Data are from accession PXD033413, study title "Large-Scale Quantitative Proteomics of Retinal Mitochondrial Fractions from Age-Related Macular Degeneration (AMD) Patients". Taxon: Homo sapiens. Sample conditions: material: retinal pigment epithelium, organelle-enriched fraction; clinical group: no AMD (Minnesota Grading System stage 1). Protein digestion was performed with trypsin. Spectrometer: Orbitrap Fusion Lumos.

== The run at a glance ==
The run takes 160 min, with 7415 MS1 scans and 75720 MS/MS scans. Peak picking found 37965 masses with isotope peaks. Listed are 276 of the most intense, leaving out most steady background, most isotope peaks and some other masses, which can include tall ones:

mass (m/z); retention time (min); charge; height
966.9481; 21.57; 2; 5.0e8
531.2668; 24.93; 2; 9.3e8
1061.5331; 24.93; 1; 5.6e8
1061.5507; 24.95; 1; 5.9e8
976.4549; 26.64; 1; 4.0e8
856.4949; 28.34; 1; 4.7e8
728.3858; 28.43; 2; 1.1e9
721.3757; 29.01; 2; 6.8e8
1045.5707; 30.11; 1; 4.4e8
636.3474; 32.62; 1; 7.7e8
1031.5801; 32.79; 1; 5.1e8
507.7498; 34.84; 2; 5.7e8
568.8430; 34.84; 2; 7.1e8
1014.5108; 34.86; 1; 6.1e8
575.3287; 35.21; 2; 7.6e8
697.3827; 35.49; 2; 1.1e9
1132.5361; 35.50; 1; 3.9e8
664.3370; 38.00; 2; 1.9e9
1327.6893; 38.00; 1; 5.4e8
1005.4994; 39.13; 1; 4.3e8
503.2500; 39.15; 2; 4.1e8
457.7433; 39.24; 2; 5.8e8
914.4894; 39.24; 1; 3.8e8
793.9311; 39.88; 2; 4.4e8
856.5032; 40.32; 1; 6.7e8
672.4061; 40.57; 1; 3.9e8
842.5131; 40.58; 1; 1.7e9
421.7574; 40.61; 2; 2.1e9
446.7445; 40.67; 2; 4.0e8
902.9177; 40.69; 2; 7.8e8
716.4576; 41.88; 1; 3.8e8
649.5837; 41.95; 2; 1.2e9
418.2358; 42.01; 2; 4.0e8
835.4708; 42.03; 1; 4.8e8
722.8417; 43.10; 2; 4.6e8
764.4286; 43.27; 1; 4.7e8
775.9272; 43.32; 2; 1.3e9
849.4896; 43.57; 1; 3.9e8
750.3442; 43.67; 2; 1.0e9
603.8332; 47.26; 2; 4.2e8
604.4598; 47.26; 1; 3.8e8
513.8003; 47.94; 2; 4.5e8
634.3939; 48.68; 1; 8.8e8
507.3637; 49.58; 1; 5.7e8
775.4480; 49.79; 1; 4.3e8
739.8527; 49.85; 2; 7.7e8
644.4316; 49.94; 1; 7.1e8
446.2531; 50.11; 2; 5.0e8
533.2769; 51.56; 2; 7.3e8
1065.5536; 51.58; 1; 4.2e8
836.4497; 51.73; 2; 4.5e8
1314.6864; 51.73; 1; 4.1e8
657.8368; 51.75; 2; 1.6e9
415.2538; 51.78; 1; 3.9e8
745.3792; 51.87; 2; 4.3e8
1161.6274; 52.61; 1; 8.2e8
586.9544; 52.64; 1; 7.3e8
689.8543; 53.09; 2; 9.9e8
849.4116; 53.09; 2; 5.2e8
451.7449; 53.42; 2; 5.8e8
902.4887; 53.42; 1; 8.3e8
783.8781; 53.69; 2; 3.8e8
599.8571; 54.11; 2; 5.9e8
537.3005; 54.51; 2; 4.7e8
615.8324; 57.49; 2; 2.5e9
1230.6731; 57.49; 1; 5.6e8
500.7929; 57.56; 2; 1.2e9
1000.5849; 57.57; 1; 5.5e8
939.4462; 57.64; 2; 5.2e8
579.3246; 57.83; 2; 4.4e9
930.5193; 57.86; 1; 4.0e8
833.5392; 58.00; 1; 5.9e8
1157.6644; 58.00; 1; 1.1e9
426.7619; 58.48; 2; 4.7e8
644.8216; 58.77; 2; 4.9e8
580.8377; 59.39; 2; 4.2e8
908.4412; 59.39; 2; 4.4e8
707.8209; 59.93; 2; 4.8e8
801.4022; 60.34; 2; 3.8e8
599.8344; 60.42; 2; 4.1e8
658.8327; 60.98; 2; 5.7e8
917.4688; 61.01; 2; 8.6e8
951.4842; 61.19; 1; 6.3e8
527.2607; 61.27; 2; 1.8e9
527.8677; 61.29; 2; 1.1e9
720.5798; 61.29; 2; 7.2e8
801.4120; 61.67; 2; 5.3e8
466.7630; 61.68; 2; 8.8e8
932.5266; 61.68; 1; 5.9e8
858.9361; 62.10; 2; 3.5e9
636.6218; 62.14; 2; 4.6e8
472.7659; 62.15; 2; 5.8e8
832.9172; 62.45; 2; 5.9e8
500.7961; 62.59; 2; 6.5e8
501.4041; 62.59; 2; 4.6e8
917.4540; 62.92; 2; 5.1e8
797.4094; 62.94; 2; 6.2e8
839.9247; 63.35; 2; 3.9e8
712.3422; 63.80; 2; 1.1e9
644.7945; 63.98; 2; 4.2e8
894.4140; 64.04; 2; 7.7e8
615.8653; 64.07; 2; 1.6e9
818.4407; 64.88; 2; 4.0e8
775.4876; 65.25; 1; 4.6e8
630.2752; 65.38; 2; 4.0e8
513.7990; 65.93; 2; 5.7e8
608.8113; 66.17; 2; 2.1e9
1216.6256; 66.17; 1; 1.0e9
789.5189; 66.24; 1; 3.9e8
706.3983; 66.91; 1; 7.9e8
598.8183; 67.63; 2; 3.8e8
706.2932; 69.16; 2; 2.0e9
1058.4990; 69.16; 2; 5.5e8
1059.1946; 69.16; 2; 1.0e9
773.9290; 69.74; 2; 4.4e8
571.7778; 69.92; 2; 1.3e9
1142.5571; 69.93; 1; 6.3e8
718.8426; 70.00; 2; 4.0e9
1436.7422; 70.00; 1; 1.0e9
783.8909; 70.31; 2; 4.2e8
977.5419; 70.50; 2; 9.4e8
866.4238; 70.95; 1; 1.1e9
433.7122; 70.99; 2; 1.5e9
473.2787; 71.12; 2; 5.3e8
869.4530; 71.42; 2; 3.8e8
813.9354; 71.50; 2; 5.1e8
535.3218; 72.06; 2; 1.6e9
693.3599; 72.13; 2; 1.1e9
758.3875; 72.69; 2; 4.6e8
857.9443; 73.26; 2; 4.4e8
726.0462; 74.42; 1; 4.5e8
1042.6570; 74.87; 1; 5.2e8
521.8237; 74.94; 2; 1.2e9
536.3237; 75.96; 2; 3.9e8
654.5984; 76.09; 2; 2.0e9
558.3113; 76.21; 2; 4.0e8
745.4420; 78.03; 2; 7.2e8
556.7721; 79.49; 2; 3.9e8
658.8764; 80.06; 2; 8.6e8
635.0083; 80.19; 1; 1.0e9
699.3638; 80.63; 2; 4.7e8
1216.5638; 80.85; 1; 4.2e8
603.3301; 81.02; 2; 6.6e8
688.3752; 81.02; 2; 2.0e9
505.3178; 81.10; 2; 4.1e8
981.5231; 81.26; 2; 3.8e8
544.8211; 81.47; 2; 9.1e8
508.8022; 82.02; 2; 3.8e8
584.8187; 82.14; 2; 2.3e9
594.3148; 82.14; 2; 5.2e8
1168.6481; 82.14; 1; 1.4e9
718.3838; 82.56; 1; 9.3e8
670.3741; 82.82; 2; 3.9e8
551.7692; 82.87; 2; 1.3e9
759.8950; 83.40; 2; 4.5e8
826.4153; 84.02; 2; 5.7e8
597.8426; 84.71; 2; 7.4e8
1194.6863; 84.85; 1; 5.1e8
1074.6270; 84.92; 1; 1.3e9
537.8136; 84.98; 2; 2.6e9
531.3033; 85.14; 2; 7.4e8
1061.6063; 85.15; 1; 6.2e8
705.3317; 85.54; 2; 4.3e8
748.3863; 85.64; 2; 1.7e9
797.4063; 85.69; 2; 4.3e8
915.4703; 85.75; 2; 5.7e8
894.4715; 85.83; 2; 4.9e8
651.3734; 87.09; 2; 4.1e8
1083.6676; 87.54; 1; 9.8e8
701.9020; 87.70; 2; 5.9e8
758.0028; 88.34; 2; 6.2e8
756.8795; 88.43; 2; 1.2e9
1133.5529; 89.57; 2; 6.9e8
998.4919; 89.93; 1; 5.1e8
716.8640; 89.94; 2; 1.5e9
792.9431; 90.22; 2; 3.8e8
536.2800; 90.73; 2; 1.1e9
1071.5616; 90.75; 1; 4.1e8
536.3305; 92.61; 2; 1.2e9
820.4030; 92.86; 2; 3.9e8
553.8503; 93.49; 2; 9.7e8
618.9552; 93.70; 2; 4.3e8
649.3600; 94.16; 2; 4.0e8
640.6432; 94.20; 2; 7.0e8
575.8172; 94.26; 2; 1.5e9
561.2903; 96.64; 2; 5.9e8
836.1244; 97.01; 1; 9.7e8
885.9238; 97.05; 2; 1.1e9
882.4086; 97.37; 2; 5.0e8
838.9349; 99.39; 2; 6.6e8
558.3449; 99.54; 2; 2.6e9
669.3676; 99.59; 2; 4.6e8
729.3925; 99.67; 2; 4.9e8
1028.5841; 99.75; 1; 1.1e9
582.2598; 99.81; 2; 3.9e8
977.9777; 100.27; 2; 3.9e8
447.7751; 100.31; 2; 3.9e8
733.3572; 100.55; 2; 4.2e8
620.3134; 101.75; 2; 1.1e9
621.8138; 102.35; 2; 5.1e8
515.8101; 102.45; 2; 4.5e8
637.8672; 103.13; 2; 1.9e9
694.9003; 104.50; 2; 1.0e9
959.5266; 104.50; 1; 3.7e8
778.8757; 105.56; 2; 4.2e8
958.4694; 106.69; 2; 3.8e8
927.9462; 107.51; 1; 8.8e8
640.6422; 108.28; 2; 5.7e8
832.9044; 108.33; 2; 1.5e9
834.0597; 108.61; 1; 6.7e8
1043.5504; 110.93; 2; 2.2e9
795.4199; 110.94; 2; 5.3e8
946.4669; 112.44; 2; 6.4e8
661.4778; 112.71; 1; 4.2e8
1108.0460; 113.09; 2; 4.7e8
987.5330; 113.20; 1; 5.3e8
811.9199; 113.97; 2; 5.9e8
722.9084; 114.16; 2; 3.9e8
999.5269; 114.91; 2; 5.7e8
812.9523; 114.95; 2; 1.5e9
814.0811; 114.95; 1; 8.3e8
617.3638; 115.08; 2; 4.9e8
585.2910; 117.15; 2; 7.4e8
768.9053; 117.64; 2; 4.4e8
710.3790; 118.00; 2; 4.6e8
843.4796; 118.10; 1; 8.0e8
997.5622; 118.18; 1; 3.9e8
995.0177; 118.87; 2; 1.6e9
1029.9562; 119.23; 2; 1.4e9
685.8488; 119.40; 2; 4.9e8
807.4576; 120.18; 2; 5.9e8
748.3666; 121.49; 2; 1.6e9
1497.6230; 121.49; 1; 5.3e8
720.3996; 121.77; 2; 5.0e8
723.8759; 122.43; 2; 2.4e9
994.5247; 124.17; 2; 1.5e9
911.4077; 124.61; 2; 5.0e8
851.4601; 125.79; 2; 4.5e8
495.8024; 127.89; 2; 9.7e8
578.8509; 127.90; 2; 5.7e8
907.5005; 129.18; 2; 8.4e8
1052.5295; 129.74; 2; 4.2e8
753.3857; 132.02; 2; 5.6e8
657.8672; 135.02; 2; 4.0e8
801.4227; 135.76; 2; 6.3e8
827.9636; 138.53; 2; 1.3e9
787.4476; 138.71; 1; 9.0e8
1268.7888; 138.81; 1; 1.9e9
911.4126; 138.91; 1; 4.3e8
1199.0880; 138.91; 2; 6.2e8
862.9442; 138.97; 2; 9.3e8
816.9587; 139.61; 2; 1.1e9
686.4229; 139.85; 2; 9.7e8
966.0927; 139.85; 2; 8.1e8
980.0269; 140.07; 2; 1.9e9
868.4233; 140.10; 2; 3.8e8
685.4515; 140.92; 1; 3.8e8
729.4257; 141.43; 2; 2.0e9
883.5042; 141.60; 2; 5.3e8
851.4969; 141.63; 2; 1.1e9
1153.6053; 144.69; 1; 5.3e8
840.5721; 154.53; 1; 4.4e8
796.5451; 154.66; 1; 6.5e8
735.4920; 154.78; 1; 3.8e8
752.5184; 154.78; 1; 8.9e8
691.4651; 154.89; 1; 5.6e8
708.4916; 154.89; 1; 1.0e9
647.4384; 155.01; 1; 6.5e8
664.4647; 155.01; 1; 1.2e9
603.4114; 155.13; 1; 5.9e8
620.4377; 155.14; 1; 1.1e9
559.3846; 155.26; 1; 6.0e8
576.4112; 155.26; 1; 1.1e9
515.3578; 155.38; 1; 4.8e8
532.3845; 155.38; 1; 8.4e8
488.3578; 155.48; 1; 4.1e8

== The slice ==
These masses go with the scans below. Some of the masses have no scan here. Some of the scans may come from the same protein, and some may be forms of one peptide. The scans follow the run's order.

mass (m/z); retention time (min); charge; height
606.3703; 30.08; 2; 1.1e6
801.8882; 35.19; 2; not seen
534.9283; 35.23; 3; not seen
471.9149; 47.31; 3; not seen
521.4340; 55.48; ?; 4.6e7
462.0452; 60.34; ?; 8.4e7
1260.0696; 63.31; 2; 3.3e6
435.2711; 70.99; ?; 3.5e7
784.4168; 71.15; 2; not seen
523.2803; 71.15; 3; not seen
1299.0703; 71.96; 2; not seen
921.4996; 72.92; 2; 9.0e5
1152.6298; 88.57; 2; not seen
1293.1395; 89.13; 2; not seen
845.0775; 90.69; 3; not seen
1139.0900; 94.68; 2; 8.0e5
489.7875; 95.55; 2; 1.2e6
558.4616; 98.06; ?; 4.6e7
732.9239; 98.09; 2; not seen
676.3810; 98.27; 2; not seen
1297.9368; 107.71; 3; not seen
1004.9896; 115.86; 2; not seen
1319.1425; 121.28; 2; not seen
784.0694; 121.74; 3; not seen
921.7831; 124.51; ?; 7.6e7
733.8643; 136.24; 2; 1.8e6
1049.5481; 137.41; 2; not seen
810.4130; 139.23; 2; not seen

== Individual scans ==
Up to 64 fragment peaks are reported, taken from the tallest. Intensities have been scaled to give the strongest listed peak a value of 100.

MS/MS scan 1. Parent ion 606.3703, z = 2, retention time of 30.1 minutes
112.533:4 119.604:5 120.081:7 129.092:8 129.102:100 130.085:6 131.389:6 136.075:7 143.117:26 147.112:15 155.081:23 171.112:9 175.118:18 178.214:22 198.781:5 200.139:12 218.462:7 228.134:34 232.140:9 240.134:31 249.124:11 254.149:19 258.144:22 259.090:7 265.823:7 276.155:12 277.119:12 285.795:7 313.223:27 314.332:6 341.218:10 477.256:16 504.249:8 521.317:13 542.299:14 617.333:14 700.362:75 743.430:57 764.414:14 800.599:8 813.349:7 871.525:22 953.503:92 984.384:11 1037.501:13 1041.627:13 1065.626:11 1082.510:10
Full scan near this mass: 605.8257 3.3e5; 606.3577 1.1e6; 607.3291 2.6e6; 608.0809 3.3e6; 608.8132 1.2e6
Sequence: GLGLKPEKLEK (high)
Explained peaks: 129.102 y1-H2O; 743.430 y6; 228.134 b3; 313.223 a4; 143.117 a2; 871.525 y7; 258.144 y2-H2O; 147.112 y1; 1041.627 y9; 521.317 y9^2+; 200.139 a3; 276.155 y2; 1065.626 b10; 341.218 b4; 171.112 b2; 130.085 y1-NH3

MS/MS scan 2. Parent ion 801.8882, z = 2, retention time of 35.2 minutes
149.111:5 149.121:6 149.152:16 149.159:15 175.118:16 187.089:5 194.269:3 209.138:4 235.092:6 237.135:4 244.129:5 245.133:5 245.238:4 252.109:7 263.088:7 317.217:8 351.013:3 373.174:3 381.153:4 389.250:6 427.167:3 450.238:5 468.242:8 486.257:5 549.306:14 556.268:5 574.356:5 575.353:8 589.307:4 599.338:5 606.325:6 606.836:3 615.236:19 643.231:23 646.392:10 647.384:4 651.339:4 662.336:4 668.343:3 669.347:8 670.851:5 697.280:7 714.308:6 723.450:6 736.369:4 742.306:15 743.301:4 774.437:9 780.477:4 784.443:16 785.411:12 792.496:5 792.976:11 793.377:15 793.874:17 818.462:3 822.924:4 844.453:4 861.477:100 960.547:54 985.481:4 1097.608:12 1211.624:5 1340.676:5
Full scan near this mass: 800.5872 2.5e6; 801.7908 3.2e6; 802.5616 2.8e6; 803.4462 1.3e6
Sequence: MMENHVSQASVTIR (high)
Explained peaks: 861.477 y8; 960.547 y9; 643.231 b5; 615.236 a5; 793.874 precursor-NH3^2+ M+1; 175.118 y1; 742.306 b6; 793.377 precursor-NH3^2+; 549.306 y10^2+; 1097.608 y10; 646.392 y6; 774.437 y7; 575.353 y5; 252.109 NH internal; 263.088 b2; 714.308 a6; 235.092 a2; 389.250 y3; 606.325 y11^2+; 670.851 y12^2+; 1340.676 y12; 381.153 ENH internal; 736.369 y13^2+; 209.138 HV-CO internal; 237.135 HV internal; 844.453 y8-NH3; 662.336 y12-NH3^2+

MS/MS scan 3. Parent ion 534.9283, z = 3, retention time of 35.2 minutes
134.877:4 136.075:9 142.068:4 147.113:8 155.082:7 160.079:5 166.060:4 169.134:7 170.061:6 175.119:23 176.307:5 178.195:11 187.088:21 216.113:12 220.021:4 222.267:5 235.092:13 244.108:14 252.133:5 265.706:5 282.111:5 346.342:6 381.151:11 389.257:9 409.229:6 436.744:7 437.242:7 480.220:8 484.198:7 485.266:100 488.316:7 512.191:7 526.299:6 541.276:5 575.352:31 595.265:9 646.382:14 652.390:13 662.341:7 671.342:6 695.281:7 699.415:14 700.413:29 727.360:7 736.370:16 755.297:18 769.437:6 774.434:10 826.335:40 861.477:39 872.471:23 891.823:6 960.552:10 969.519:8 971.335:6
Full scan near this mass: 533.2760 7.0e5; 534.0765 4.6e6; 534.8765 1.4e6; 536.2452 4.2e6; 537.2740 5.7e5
The same neutral mass as scan 2, at another charge and at about the same time. Recurring here: that scan's y1, y3, y5, y6, y7, y8, y9 and y13^2+.
Sequence: MMENHVSQASVTIR (high)
Explained peaks: 861.477 y8; 575.352 y5; 175.119 y1; 736.370 y13^2+; 646.382 y6; 235.092 a2; 381.151 ENH internal; 960.552 y9; 774.434 y7; 389.257 y3; 480.220 ENHV internal; 488.316 y4; 662.341 y12-NH3^2+; 727.360 y13-H2O^2+; 512.191 MENH internal

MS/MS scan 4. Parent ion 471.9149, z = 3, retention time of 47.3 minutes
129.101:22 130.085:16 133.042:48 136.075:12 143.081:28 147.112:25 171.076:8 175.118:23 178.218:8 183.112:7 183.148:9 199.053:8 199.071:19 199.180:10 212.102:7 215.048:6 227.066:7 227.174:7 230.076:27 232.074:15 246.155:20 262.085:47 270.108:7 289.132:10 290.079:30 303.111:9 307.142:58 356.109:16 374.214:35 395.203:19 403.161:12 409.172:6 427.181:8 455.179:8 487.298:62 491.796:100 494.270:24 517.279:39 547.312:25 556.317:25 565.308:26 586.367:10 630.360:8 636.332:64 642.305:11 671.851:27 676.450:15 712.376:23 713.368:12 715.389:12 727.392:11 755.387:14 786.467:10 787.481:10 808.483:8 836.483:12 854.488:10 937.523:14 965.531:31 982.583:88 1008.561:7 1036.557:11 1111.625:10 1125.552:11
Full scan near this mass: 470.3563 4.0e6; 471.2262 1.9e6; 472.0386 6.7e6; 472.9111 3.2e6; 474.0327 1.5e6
Sequence: AAC[Carbamidomethyl]EPVRIPLC[Carbamidomethyl]K (high)
Explained peaks: 491.796 y8^2+; 982.583 y8; 636.332 y10^2+; 307.142 y2; 133.042 Imm-C(cam); 262.085 C[Carbamidomethyl]E-CO internal; 517.279 y4; 290.079 C[Carbamidomethyl]E internal; 143.081 b2; 671.851 y11^2+; 147.112 y1; 547.312 y9-H2O^2+; 556.317 y9^2+; 129.101 y1-H2O; 130.085 y1-NH3; 676.450 PVRIPL internal; 232.074 AC[Carbamidomethyl] internal; 1111.625 y9; 786.467 y6; 289.132 y2-H2O; 303.111 b3; 630.360 y5

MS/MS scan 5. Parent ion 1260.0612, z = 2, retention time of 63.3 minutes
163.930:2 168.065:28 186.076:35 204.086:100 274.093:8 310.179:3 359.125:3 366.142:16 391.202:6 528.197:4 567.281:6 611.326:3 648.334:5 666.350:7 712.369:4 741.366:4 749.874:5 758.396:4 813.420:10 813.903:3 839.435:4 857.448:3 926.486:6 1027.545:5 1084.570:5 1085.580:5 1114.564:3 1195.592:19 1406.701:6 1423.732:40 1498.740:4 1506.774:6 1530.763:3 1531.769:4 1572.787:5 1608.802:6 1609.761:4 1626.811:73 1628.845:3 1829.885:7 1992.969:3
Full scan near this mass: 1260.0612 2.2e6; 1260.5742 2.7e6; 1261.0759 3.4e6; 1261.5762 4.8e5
Sequence: AGPN[Glycan:HexNAc3Hex3]GTLFVADAYK (fairly high)
Explained peaks: 204.086 ox HexNAc; 1626.811 Y1; 1423.732 Y0; 186.076 ox HexNAc-H2O; 168.065 ox HexNAc-2H2O; 366.142 ox HexHexNAc; 813.420 y7; 666.350 y6; 1829.885 Y2; 567.281 y5; 926.486 y8; 1085.580 y10 M+1; 1027.545 y9; 648.334 y12^2+; 1084.570 y10; 839.435 b9-H2O; 712.369 Y0^2+; 741.366 b8-NH3; 758.396 b8; 528.197 ox Hex2HexNAc; 857.448 b9; 813.903 Y1^2+; 1114.564 b12; 310.179 y2; 611.326 b7

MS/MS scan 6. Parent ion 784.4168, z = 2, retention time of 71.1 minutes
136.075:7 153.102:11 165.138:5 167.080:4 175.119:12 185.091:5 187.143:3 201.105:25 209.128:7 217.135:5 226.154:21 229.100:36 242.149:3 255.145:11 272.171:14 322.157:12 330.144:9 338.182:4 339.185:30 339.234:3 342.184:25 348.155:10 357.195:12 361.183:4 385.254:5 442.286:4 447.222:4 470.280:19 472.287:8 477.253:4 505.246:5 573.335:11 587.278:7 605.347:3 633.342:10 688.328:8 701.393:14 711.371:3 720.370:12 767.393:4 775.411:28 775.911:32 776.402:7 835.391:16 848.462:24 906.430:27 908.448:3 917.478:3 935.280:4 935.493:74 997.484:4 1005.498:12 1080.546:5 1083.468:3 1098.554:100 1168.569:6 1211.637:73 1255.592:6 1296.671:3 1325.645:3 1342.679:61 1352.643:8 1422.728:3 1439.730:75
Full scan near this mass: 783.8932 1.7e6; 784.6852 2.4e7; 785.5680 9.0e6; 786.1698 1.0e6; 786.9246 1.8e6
Sequence: KPMLYSFQTSLPR (high)
Explained peaks: 1098.554 y9; 1439.730 y12; 935.493 y8; 1211.637 y10; 1342.679 y11; 229.100 PM internal; 775.911 precursor-NH3^2+; 339.185 b3-H2O; 775.411 precursor-H2O^2+; 201.105 PM-CO internal; 342.184 PML internal; 848.462 y7; 226.154 b2; 470.280 b4; 272.171 y2; 701.393 y6; 175.119 y1; 720.370 b6; 357.195 b3; 255.145 y2-NH3; 573.335 y5; 633.342 b5; 472.287 y4; 209.128 b2-NH3; 136.075 Imm-Y; 385.254 y3; 505.246 PMLY internal; 1080.546 y9-H2O; 442.286 a4; 1296.671 b11; 917.478 y8-H2O; 1325.645 y11-NH3; 605.347 a5; 711.371 y12-H2O^2+

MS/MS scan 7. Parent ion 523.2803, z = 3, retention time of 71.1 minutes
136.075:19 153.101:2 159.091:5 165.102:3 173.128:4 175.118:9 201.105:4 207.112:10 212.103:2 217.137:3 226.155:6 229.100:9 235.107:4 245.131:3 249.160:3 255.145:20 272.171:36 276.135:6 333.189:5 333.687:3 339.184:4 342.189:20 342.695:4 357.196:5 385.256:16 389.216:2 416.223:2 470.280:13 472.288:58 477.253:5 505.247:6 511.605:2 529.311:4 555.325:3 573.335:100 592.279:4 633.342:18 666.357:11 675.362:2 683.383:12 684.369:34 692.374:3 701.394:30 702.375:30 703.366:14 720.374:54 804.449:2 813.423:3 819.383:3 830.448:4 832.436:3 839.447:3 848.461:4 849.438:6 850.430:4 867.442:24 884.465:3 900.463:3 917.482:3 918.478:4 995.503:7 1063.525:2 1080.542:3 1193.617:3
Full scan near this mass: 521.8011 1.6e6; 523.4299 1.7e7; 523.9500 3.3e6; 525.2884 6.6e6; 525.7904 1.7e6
The same neutral mass as scan 6, at another charge and at about the same time. Shared peaks include scan 6's b6, y1, y2, y3, y4, y5, y6 and y7.
Sequence: KPMLYSFQTSLPR (high)
Explained peaks: 573.335 y5; 472.288 y4; 720.374 b6; 272.171 y2; 684.369 y6-NH3; 701.394 y6; 867.442 b7; 255.145 y2-NH3; 136.075 Imm-Y; 633.342 b5; 385.256 y3; 470.280 b4; 683.383 y6-H2O; 207.112 SF-CO internal; 175.118 y1; 229.100 PM internal; 995.503 b8; 849.438 b7-H2O; 226.155 b2; 505.247 PMLY internal; 276.135 FQ internal; 357.196 b3; 201.105 PM-CO internal; 339.184 b3-H2O; 830.448 y7-H2O; 235.107 SF internal; 592.279 PMLYS internal; 848.461 y7; 918.478 y8-H2O M+1; 917.482 y8-H2O; 217.137 ML-CO internal; 555.325 y5-H2O; 839.447 a7; 1080.542 y9-H2O; 245.131 ML internal; 416.223 y7-NH3^2+

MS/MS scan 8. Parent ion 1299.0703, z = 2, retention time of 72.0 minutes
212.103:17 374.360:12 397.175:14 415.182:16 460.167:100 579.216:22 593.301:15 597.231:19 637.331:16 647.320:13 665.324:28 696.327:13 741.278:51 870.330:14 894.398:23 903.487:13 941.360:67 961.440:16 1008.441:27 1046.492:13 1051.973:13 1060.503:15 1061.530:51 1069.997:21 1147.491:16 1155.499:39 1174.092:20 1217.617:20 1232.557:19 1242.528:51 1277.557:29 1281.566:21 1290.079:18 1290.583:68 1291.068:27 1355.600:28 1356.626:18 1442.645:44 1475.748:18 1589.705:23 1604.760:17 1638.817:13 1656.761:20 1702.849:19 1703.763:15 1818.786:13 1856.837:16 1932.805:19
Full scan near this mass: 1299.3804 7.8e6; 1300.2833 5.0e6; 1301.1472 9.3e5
Sequence: TPSELHNDNFSLSTIAEGSHPNDD (high)
Explained peaks: 460.167 y4; 1290.583 precursor-NH3^2+; 941.360 y9; 741.278 y7; 1242.528 b11; 1442.645 b13; 1155.499 b10; 1355.600 b12; 665.324 b6; 1008.441 b9; 894.398 b8; 1589.705 y15; 579.216 y5-H2O; 1656.761 b15; 1232.557 b23^2+; 597.231 y5; 1932.805 y18; 1290.079 precursor-H2O^2+; 212.103 PN internal; 415.182 b4; 637.331 a6; 1147.491 y21-H2O^2+; 1856.837 b17; 1703.763 y16; 1060.503 b20-H2O^2+; 397.175 b4-H2O; 870.330 y8; 1818.786 y17; 647.320 b6-H2O

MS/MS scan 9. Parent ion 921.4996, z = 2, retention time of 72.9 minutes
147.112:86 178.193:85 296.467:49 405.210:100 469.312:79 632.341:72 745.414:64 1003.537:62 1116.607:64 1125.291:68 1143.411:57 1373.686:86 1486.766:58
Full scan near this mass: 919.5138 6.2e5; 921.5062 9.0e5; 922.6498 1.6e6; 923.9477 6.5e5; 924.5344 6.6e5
Sequence: LNKLEQLEELNLSGNK (fairly high)
Explained peaks: 405.210 y4; 147.112 y1; 1373.686 y12; 469.312 b4; 632.341 y6; 745.414 y7; 1116.607 y10; 1486.766 y13

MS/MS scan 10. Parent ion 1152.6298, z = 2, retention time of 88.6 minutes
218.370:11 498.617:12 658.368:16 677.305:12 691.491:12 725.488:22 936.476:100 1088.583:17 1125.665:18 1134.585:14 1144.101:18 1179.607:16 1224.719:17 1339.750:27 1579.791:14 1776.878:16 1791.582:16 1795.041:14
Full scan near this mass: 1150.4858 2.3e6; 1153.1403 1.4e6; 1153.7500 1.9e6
Sequence: FKDKDFALDVSANQPVLVAVK (low)
Explained peaks: 936.476 b17-NH3^2+; 1339.750 y13; 725.488 y7; 1125.665 y11; 1144.101 precursor-NH3^2+; 1224.719 y12; 1179.607 b10; 1579.791 b14

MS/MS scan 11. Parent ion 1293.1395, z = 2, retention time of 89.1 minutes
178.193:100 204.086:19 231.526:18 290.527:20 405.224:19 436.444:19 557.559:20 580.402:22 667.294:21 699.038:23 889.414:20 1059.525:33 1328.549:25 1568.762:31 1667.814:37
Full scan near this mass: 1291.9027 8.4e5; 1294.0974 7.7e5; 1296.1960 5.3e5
Sequence: TLGSGAFGQVVEATAHGLSHSQATMK (low)
Explained peaks: 1667.814 y16; 1059.525 y10; 1568.762 y15; 889.414 y8

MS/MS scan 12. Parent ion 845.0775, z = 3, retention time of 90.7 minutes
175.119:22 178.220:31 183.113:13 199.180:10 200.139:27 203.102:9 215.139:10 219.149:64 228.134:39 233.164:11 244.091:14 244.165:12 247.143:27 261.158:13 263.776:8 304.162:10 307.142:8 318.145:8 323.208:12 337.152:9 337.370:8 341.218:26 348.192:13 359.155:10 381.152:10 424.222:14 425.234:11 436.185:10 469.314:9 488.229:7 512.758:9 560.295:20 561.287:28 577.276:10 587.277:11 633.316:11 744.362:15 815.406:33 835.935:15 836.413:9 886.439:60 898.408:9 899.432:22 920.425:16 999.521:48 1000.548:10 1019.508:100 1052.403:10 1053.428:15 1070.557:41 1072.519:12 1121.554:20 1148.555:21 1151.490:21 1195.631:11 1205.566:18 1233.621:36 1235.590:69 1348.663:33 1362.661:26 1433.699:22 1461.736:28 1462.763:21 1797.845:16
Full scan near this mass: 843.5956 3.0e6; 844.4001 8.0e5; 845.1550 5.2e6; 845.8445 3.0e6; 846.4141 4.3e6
Sequence: VFTSSTISGGYAEYALAAD[Dehydrated]HTVYK (very low) or VFTSSTISGGYAEYALAADHT[Dehydrated]VYK (very low)
The fragments leave the site open.
Explained peaks (best match): 219.149 a2; 886.439 y8; 999.521 y9; 1070.557 y10; 1233.621 y11; 815.406 y7; 247.143 b2; 1362.661 y12; 1433.699 y13; 1797.845 y17; 744.362 y6; 348.192 b3

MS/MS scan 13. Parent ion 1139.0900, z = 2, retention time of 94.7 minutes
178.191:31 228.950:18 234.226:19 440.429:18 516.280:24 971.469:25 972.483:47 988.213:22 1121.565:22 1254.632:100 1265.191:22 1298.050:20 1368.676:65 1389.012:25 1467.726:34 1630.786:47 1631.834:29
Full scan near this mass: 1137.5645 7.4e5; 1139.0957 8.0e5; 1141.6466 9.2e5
Sequence: VGLYTIYVNPANTHQFAVGGR (fairly high)
Explained peaks: 1254.632 y12; 1368.676 y13; 972.483 y9; 1630.786 y15; 1467.726 y14; 516.280 b5-H2O

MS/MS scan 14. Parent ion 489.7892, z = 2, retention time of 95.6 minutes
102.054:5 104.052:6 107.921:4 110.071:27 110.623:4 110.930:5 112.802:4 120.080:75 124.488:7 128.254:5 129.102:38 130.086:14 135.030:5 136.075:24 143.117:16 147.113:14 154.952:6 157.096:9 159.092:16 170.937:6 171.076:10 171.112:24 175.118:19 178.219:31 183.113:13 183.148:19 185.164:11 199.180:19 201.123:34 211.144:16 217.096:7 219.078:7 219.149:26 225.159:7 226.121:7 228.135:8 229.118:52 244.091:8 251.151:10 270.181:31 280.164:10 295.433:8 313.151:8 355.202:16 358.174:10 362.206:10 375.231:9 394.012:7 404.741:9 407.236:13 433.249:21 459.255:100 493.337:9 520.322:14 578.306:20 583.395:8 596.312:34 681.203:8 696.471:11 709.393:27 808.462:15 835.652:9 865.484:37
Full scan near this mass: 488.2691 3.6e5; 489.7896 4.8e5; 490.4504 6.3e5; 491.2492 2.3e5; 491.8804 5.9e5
Sequence: LGVLHPNTK (high)
Explained peaks: 459.255 y4; 129.102 y1-H2O; 865.484 y8; 596.312 y5; 270.181 b3; 709.393 y6; 110.071 Imm-H; 171.112 b2; 433.249 y8^2+; 578.306 y5-H2O; 143.117 a2; 355.202 y6^2+; 808.462 y7; 130.086 y1-NH3; 520.322 b5; 147.113 y1; 407.236 GVLH internal; 251.151 LH internal; 362.206 y3; 157.096 GV internal; 404.741 y7^2+; 313.151 PNT internal

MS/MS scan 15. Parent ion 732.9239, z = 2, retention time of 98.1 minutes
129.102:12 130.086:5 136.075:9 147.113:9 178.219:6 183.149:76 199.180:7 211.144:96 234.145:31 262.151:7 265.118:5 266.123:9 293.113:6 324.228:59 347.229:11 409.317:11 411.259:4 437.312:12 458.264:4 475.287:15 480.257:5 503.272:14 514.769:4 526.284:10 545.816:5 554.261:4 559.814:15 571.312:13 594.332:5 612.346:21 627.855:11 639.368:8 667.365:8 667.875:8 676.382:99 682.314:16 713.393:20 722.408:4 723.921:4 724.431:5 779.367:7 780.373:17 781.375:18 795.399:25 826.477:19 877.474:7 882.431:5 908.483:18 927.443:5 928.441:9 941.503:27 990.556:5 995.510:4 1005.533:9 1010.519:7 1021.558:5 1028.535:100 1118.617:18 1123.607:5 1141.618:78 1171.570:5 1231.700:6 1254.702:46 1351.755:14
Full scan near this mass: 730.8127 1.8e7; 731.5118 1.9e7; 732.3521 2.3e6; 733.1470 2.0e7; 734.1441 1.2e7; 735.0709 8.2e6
Sequence: IPLLSDLTHQISK (high)
Explained peaks: 1028.535 y9; 676.382 y12^2+; 211.144 b2; 1141.618 y10; 183.149 a2; 324.228 b3; 1254.702 y11; 234.145 y2; 941.503 y8; 612.346 y5; 713.393 y6; 826.477 y7; 1118.617 b10; 475.287 y4; 559.814 b10^2+; 1351.755 y12; 571.312 y10^2+; 437.312 b4; 129.102 y1-H2O; 409.317 a4; 627.855 y11^2+; 347.229 y3; 526.284 PLLSD internal; 266.123 HQ internal; 147.113 y1; 639.368 b6; 667.875 y12-NH3^2+; 1010.519 y9-H2O; 1231.700 b11; 990.556 b9; 1123.607 y10-H2O; 594.332 y5-H2O; 480.257 LTHQ internal; 130.086 y1-NH3; 723.921 precursor-H2O^2+; 458.264 y4-NH3; 514.769 y9^2+; 411.259 PLLS internal

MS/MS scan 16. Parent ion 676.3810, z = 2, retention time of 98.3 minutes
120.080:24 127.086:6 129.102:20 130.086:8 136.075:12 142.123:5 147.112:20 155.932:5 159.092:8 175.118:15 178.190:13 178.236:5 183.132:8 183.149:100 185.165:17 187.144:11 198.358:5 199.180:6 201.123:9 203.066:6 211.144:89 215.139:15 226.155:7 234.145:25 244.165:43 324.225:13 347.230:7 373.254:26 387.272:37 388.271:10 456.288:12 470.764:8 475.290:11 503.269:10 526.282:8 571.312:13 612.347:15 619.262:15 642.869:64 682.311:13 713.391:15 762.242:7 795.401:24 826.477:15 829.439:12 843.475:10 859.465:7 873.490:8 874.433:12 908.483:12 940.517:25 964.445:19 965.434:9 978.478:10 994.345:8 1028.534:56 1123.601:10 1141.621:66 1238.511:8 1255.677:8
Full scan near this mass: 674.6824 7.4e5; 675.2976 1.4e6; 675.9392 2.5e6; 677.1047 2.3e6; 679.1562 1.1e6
Compared with scan 15, this peptide measures about 113.09 Da lighter. Shared peaks include that scan's y3, y4, y5, y6, y7, y9, y10 and y10^2+. Moved by the same mass, divided by the ion's charge: scan 15's b3 to 211.144 (b2 here), b4 to 324.225 (b3 here), b6 to 526.282 (b5 here), b10^2+ to 503.269 (b9^2+ here).
Sequence: PLLSDLTHQISK (high)
Explained peaks: 183.149 a2; 211.144 b2; 1141.621 y10; 1028.534 y9; 234.145 y2; 129.102 y1-H2O; 147.112 y1; 215.139 LT internal; 612.347 y5; 713.391 y6; 826.477 y7; 324.225 b3; 571.312 y10^2+; 187.144 LT-CO internal; 475.290 y4; 503.269 b9^2+; 1123.601 y10-H2O; 201.123 LS internal; 526.282 b5; 130.086 y1-NH3; 859.465 b8-H2O; 347.230 y3; 203.066 SD internal

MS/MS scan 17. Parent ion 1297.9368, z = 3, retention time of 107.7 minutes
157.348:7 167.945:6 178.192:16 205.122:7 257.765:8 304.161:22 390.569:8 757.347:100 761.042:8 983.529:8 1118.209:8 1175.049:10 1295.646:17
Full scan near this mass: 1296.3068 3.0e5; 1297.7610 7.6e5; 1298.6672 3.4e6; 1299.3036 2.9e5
Sequence: SYNSSPVTAQEPAHGGMQPDGAIWNPQSLIPPSGDER isolated at M+1 (low)
Explained peaks: 757.347 y7; 304.161 y2; 1295.646 y12; 983.529 y9

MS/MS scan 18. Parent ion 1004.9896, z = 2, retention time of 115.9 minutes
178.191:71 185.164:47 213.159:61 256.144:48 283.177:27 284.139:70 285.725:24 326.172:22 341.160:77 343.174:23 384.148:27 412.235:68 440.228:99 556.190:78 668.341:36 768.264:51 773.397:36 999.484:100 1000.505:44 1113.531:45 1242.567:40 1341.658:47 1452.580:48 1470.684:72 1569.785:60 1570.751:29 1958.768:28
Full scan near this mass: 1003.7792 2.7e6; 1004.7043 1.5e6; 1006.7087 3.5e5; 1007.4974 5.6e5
Sequence: PWGVVEVENPEHNDFLK (high)
Explained peaks: 999.484 y8; 440.228 b4; 341.160 b3; 1470.684 y12; 284.139 b2; 412.235 a4; 256.144 a2; 1341.658 y11; 1113.531 y9; 1242.567 y10; 668.341 b6; 773.397 y6; 343.174 WGV internal

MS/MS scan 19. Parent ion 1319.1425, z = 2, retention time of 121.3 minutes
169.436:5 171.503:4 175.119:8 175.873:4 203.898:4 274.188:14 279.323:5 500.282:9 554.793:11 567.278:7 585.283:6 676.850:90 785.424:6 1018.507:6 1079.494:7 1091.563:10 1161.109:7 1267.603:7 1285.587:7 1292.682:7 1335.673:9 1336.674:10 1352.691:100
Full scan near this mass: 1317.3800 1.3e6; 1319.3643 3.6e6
Sequence: STEATLSFGYLDPFPPEERPEVR (low)
Explained peaks: 1352.691 y11; 676.850 y11^2+; 274.188 y2; 1336.674 y11-NH3 M+1; 500.282 y4; 1335.673 y11-NH3; 175.119 y1; 1285.587 b12; 585.283 b6-H2O; 785.424 y6

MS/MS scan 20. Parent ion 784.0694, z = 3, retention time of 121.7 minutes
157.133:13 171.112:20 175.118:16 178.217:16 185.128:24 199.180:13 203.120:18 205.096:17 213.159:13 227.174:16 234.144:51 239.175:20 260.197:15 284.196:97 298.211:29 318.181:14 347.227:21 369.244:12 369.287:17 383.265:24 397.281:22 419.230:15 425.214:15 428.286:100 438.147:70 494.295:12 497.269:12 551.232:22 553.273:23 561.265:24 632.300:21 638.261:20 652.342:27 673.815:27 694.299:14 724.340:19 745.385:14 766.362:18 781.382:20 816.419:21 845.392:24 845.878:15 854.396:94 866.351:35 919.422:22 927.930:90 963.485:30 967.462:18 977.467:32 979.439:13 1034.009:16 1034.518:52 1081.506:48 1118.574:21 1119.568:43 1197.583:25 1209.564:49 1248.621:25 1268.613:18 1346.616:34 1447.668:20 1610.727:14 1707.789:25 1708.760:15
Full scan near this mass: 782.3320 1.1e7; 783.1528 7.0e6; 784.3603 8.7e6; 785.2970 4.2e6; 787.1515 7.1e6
Sequence: LGLLVFPYTHQNWEVQYSR (high)
Explained peaks: 284.196 b3; 854.396 y13^2+; 927.930 y14^2+; 1209.564 y9; 1081.506 y8; 1346.616 y10; 977.467 y15^2+; 652.342 y5; 673.815 y10^2+; 1707.789 y13; 383.265 GLLV internal; 845.392 y13-H2O^2+; 553.273 y4; 397.281 b4; 919.422 y14-NH3^2+; 781.382 y6; 171.112 b2; 1447.668 y11; 724.340 y11^2+; 967.462 y7; 369.287 a4; 227.174 LL internal; 1034.009 y16^2+; 175.118 y1; 425.214 y3; 845.878 y13-NH3^2+; 1610.727 y12; 199.180 LL-CO internal; 213.159 LV internal

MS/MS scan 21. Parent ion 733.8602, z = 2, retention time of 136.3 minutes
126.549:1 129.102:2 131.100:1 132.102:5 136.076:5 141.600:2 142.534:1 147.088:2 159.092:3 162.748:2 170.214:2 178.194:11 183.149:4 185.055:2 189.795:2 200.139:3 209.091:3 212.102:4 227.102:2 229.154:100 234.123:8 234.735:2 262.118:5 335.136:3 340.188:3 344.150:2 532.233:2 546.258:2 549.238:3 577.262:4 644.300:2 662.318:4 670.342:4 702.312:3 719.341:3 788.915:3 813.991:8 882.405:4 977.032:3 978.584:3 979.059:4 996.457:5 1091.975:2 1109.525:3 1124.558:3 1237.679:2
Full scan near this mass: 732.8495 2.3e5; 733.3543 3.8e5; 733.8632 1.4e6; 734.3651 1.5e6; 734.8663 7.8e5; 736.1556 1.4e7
Sequence: NFADTLGYNIEPI (high)
Explained peaks: 229.154 y2; 234.123 a2; 132.102 y1; 136.076 Imm-Y; 262.118 b2; 996.457 b9; 662.318 b6; 882.405 b8; 719.341 b7; 340.188 y3-H2O; 209.091 EP-H2O internal; 702.312 b7-NH3; 1109.525 b10; 549.238 b5; 335.136 GYN internal; 644.300 b6-H2O; 227.102 EP internal

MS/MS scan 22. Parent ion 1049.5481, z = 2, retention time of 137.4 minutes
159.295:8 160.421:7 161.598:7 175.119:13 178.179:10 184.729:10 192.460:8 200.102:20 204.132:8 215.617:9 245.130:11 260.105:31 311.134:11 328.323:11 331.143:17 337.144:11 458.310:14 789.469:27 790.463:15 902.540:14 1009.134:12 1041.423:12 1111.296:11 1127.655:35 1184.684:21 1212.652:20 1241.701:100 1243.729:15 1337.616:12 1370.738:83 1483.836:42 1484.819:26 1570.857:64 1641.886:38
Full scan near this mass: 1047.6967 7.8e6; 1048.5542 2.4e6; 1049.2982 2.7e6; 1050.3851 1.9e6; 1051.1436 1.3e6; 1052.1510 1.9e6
Sequence: WQNVSLESWNQPRKLGR (fairly high)
Explained peaks: 1241.701 y10; 1370.738 y11; 1570.857 y13; 1483.836 y12; 175.119 y1

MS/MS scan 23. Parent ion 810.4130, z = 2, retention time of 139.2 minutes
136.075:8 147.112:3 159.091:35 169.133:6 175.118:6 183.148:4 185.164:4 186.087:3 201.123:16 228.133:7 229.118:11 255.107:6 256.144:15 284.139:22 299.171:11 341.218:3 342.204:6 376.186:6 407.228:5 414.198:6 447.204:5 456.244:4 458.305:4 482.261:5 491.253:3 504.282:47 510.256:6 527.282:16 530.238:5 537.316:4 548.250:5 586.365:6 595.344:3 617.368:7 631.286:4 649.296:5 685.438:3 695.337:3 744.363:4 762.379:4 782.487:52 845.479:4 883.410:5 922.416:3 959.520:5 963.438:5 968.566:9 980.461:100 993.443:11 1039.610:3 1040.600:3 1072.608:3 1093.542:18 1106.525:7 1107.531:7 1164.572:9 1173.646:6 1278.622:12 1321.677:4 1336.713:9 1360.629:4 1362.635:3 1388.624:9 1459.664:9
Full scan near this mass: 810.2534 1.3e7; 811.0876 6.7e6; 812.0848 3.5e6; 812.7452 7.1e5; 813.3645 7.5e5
Sequence: DLLNALPNMFTNTR (high)
Explained peaks: 980.461 y8; 1093.542 y9; 201.123 a2; 527.282 b5; 1278.622 y11; 229.118 b2; 299.171 LNA internal; 1164.572 y10; 175.118 y1; 342.204 b3; 510.256 b5-NH3; 963.438 y8-NH3; 883.410 y7; 456.244 b4; 341.218 LLN internal; 491.253 y4

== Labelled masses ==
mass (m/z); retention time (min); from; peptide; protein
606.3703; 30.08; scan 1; GLGLKPEKLEK; LPCAT1
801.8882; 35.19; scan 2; MMENHVSQASVTIR; VWA8
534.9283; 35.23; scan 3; MMENHVSQASVTIR; VWA8
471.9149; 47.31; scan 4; AAC[Carbamidomethyl]EPVRIPLC[Carbamidomethyl]K; FRZB
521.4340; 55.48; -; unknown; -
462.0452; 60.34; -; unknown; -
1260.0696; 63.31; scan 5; AGPN[Glycan:HexNAc3Hex3]GTLFVADAYK; APMAP
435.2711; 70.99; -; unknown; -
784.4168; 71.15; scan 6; KPMLYSFQTSLPR; CPT1A
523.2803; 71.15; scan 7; KPMLYSFQTSLPR; CPT1A
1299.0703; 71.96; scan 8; TPSELHNDNFSLSTIAEGSHPNDD; a variant or close relative of CSPG5
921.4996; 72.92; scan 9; LNKLEQLEELNLSGNK; PHLPP2
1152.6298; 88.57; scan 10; FKDKDFALDVSANQPVLVAVK (uncertain); DDR2, if the peptide is right
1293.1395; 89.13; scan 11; TLGSGAFGQVVEATAHGLSHSQATMK (uncertain); PDGFRB, if the peptide is right
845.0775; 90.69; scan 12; VFTSSTISGGYAEYALAAD[Dehydrated]HTVYK (only a guess); CRYZ, if the peptide is right
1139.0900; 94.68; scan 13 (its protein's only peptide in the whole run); VGLYTIYVNPANTHQFAVGGR; DCAF8 (rests on one peptide)
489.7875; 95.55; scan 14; LGVLHPNTK; APMAP
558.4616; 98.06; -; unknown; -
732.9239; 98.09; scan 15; IPLLSDLTHQISK; PRDX4
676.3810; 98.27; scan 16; PLLSDLTHQISK; PRDX4
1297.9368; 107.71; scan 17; SYNSSPVTAQEPAHGGMQPDGAIWNPQSLIPPSGDER isolated at M+1 (uncertain); JCAD, if the peptide is right
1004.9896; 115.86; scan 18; PWGVVEVENPEHNDFLK; SEPTIN2
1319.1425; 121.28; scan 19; STEATLSFGYLDPFPPEERPEVR (uncertain); CNTN1, if the peptide is right
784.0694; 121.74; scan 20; LGLLVFPYTHQNWEVQYSR; YIF1A
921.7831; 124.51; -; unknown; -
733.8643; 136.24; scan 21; NFADTLGYNIEPI; VWA8
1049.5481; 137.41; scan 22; WQNVSLESWNQPRKLGR; JCAD
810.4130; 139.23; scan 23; DLLNALPNMFTNTR; SEC24B

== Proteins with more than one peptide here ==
- Scans 2, 3 and 21: 2 peptides of von Willebrand factor A domain-containing protein 8 (VWA8, A3KMH1). These scans cover residues 382-395 and 459-471 of its 1905 residues.
- Scans 5 and 14: 2 peptides of Adipocyte plasma membrane-associated protein (APMAP, Q9HDC9). These scans cover residues 79-87 and 157-170 of its 416 residues.
- Scans 15 and 16: 2 peptides of Peroxiredoxin-4 (PRDX4, Q13162). These scans cover residues 174-186 of its 271 residues.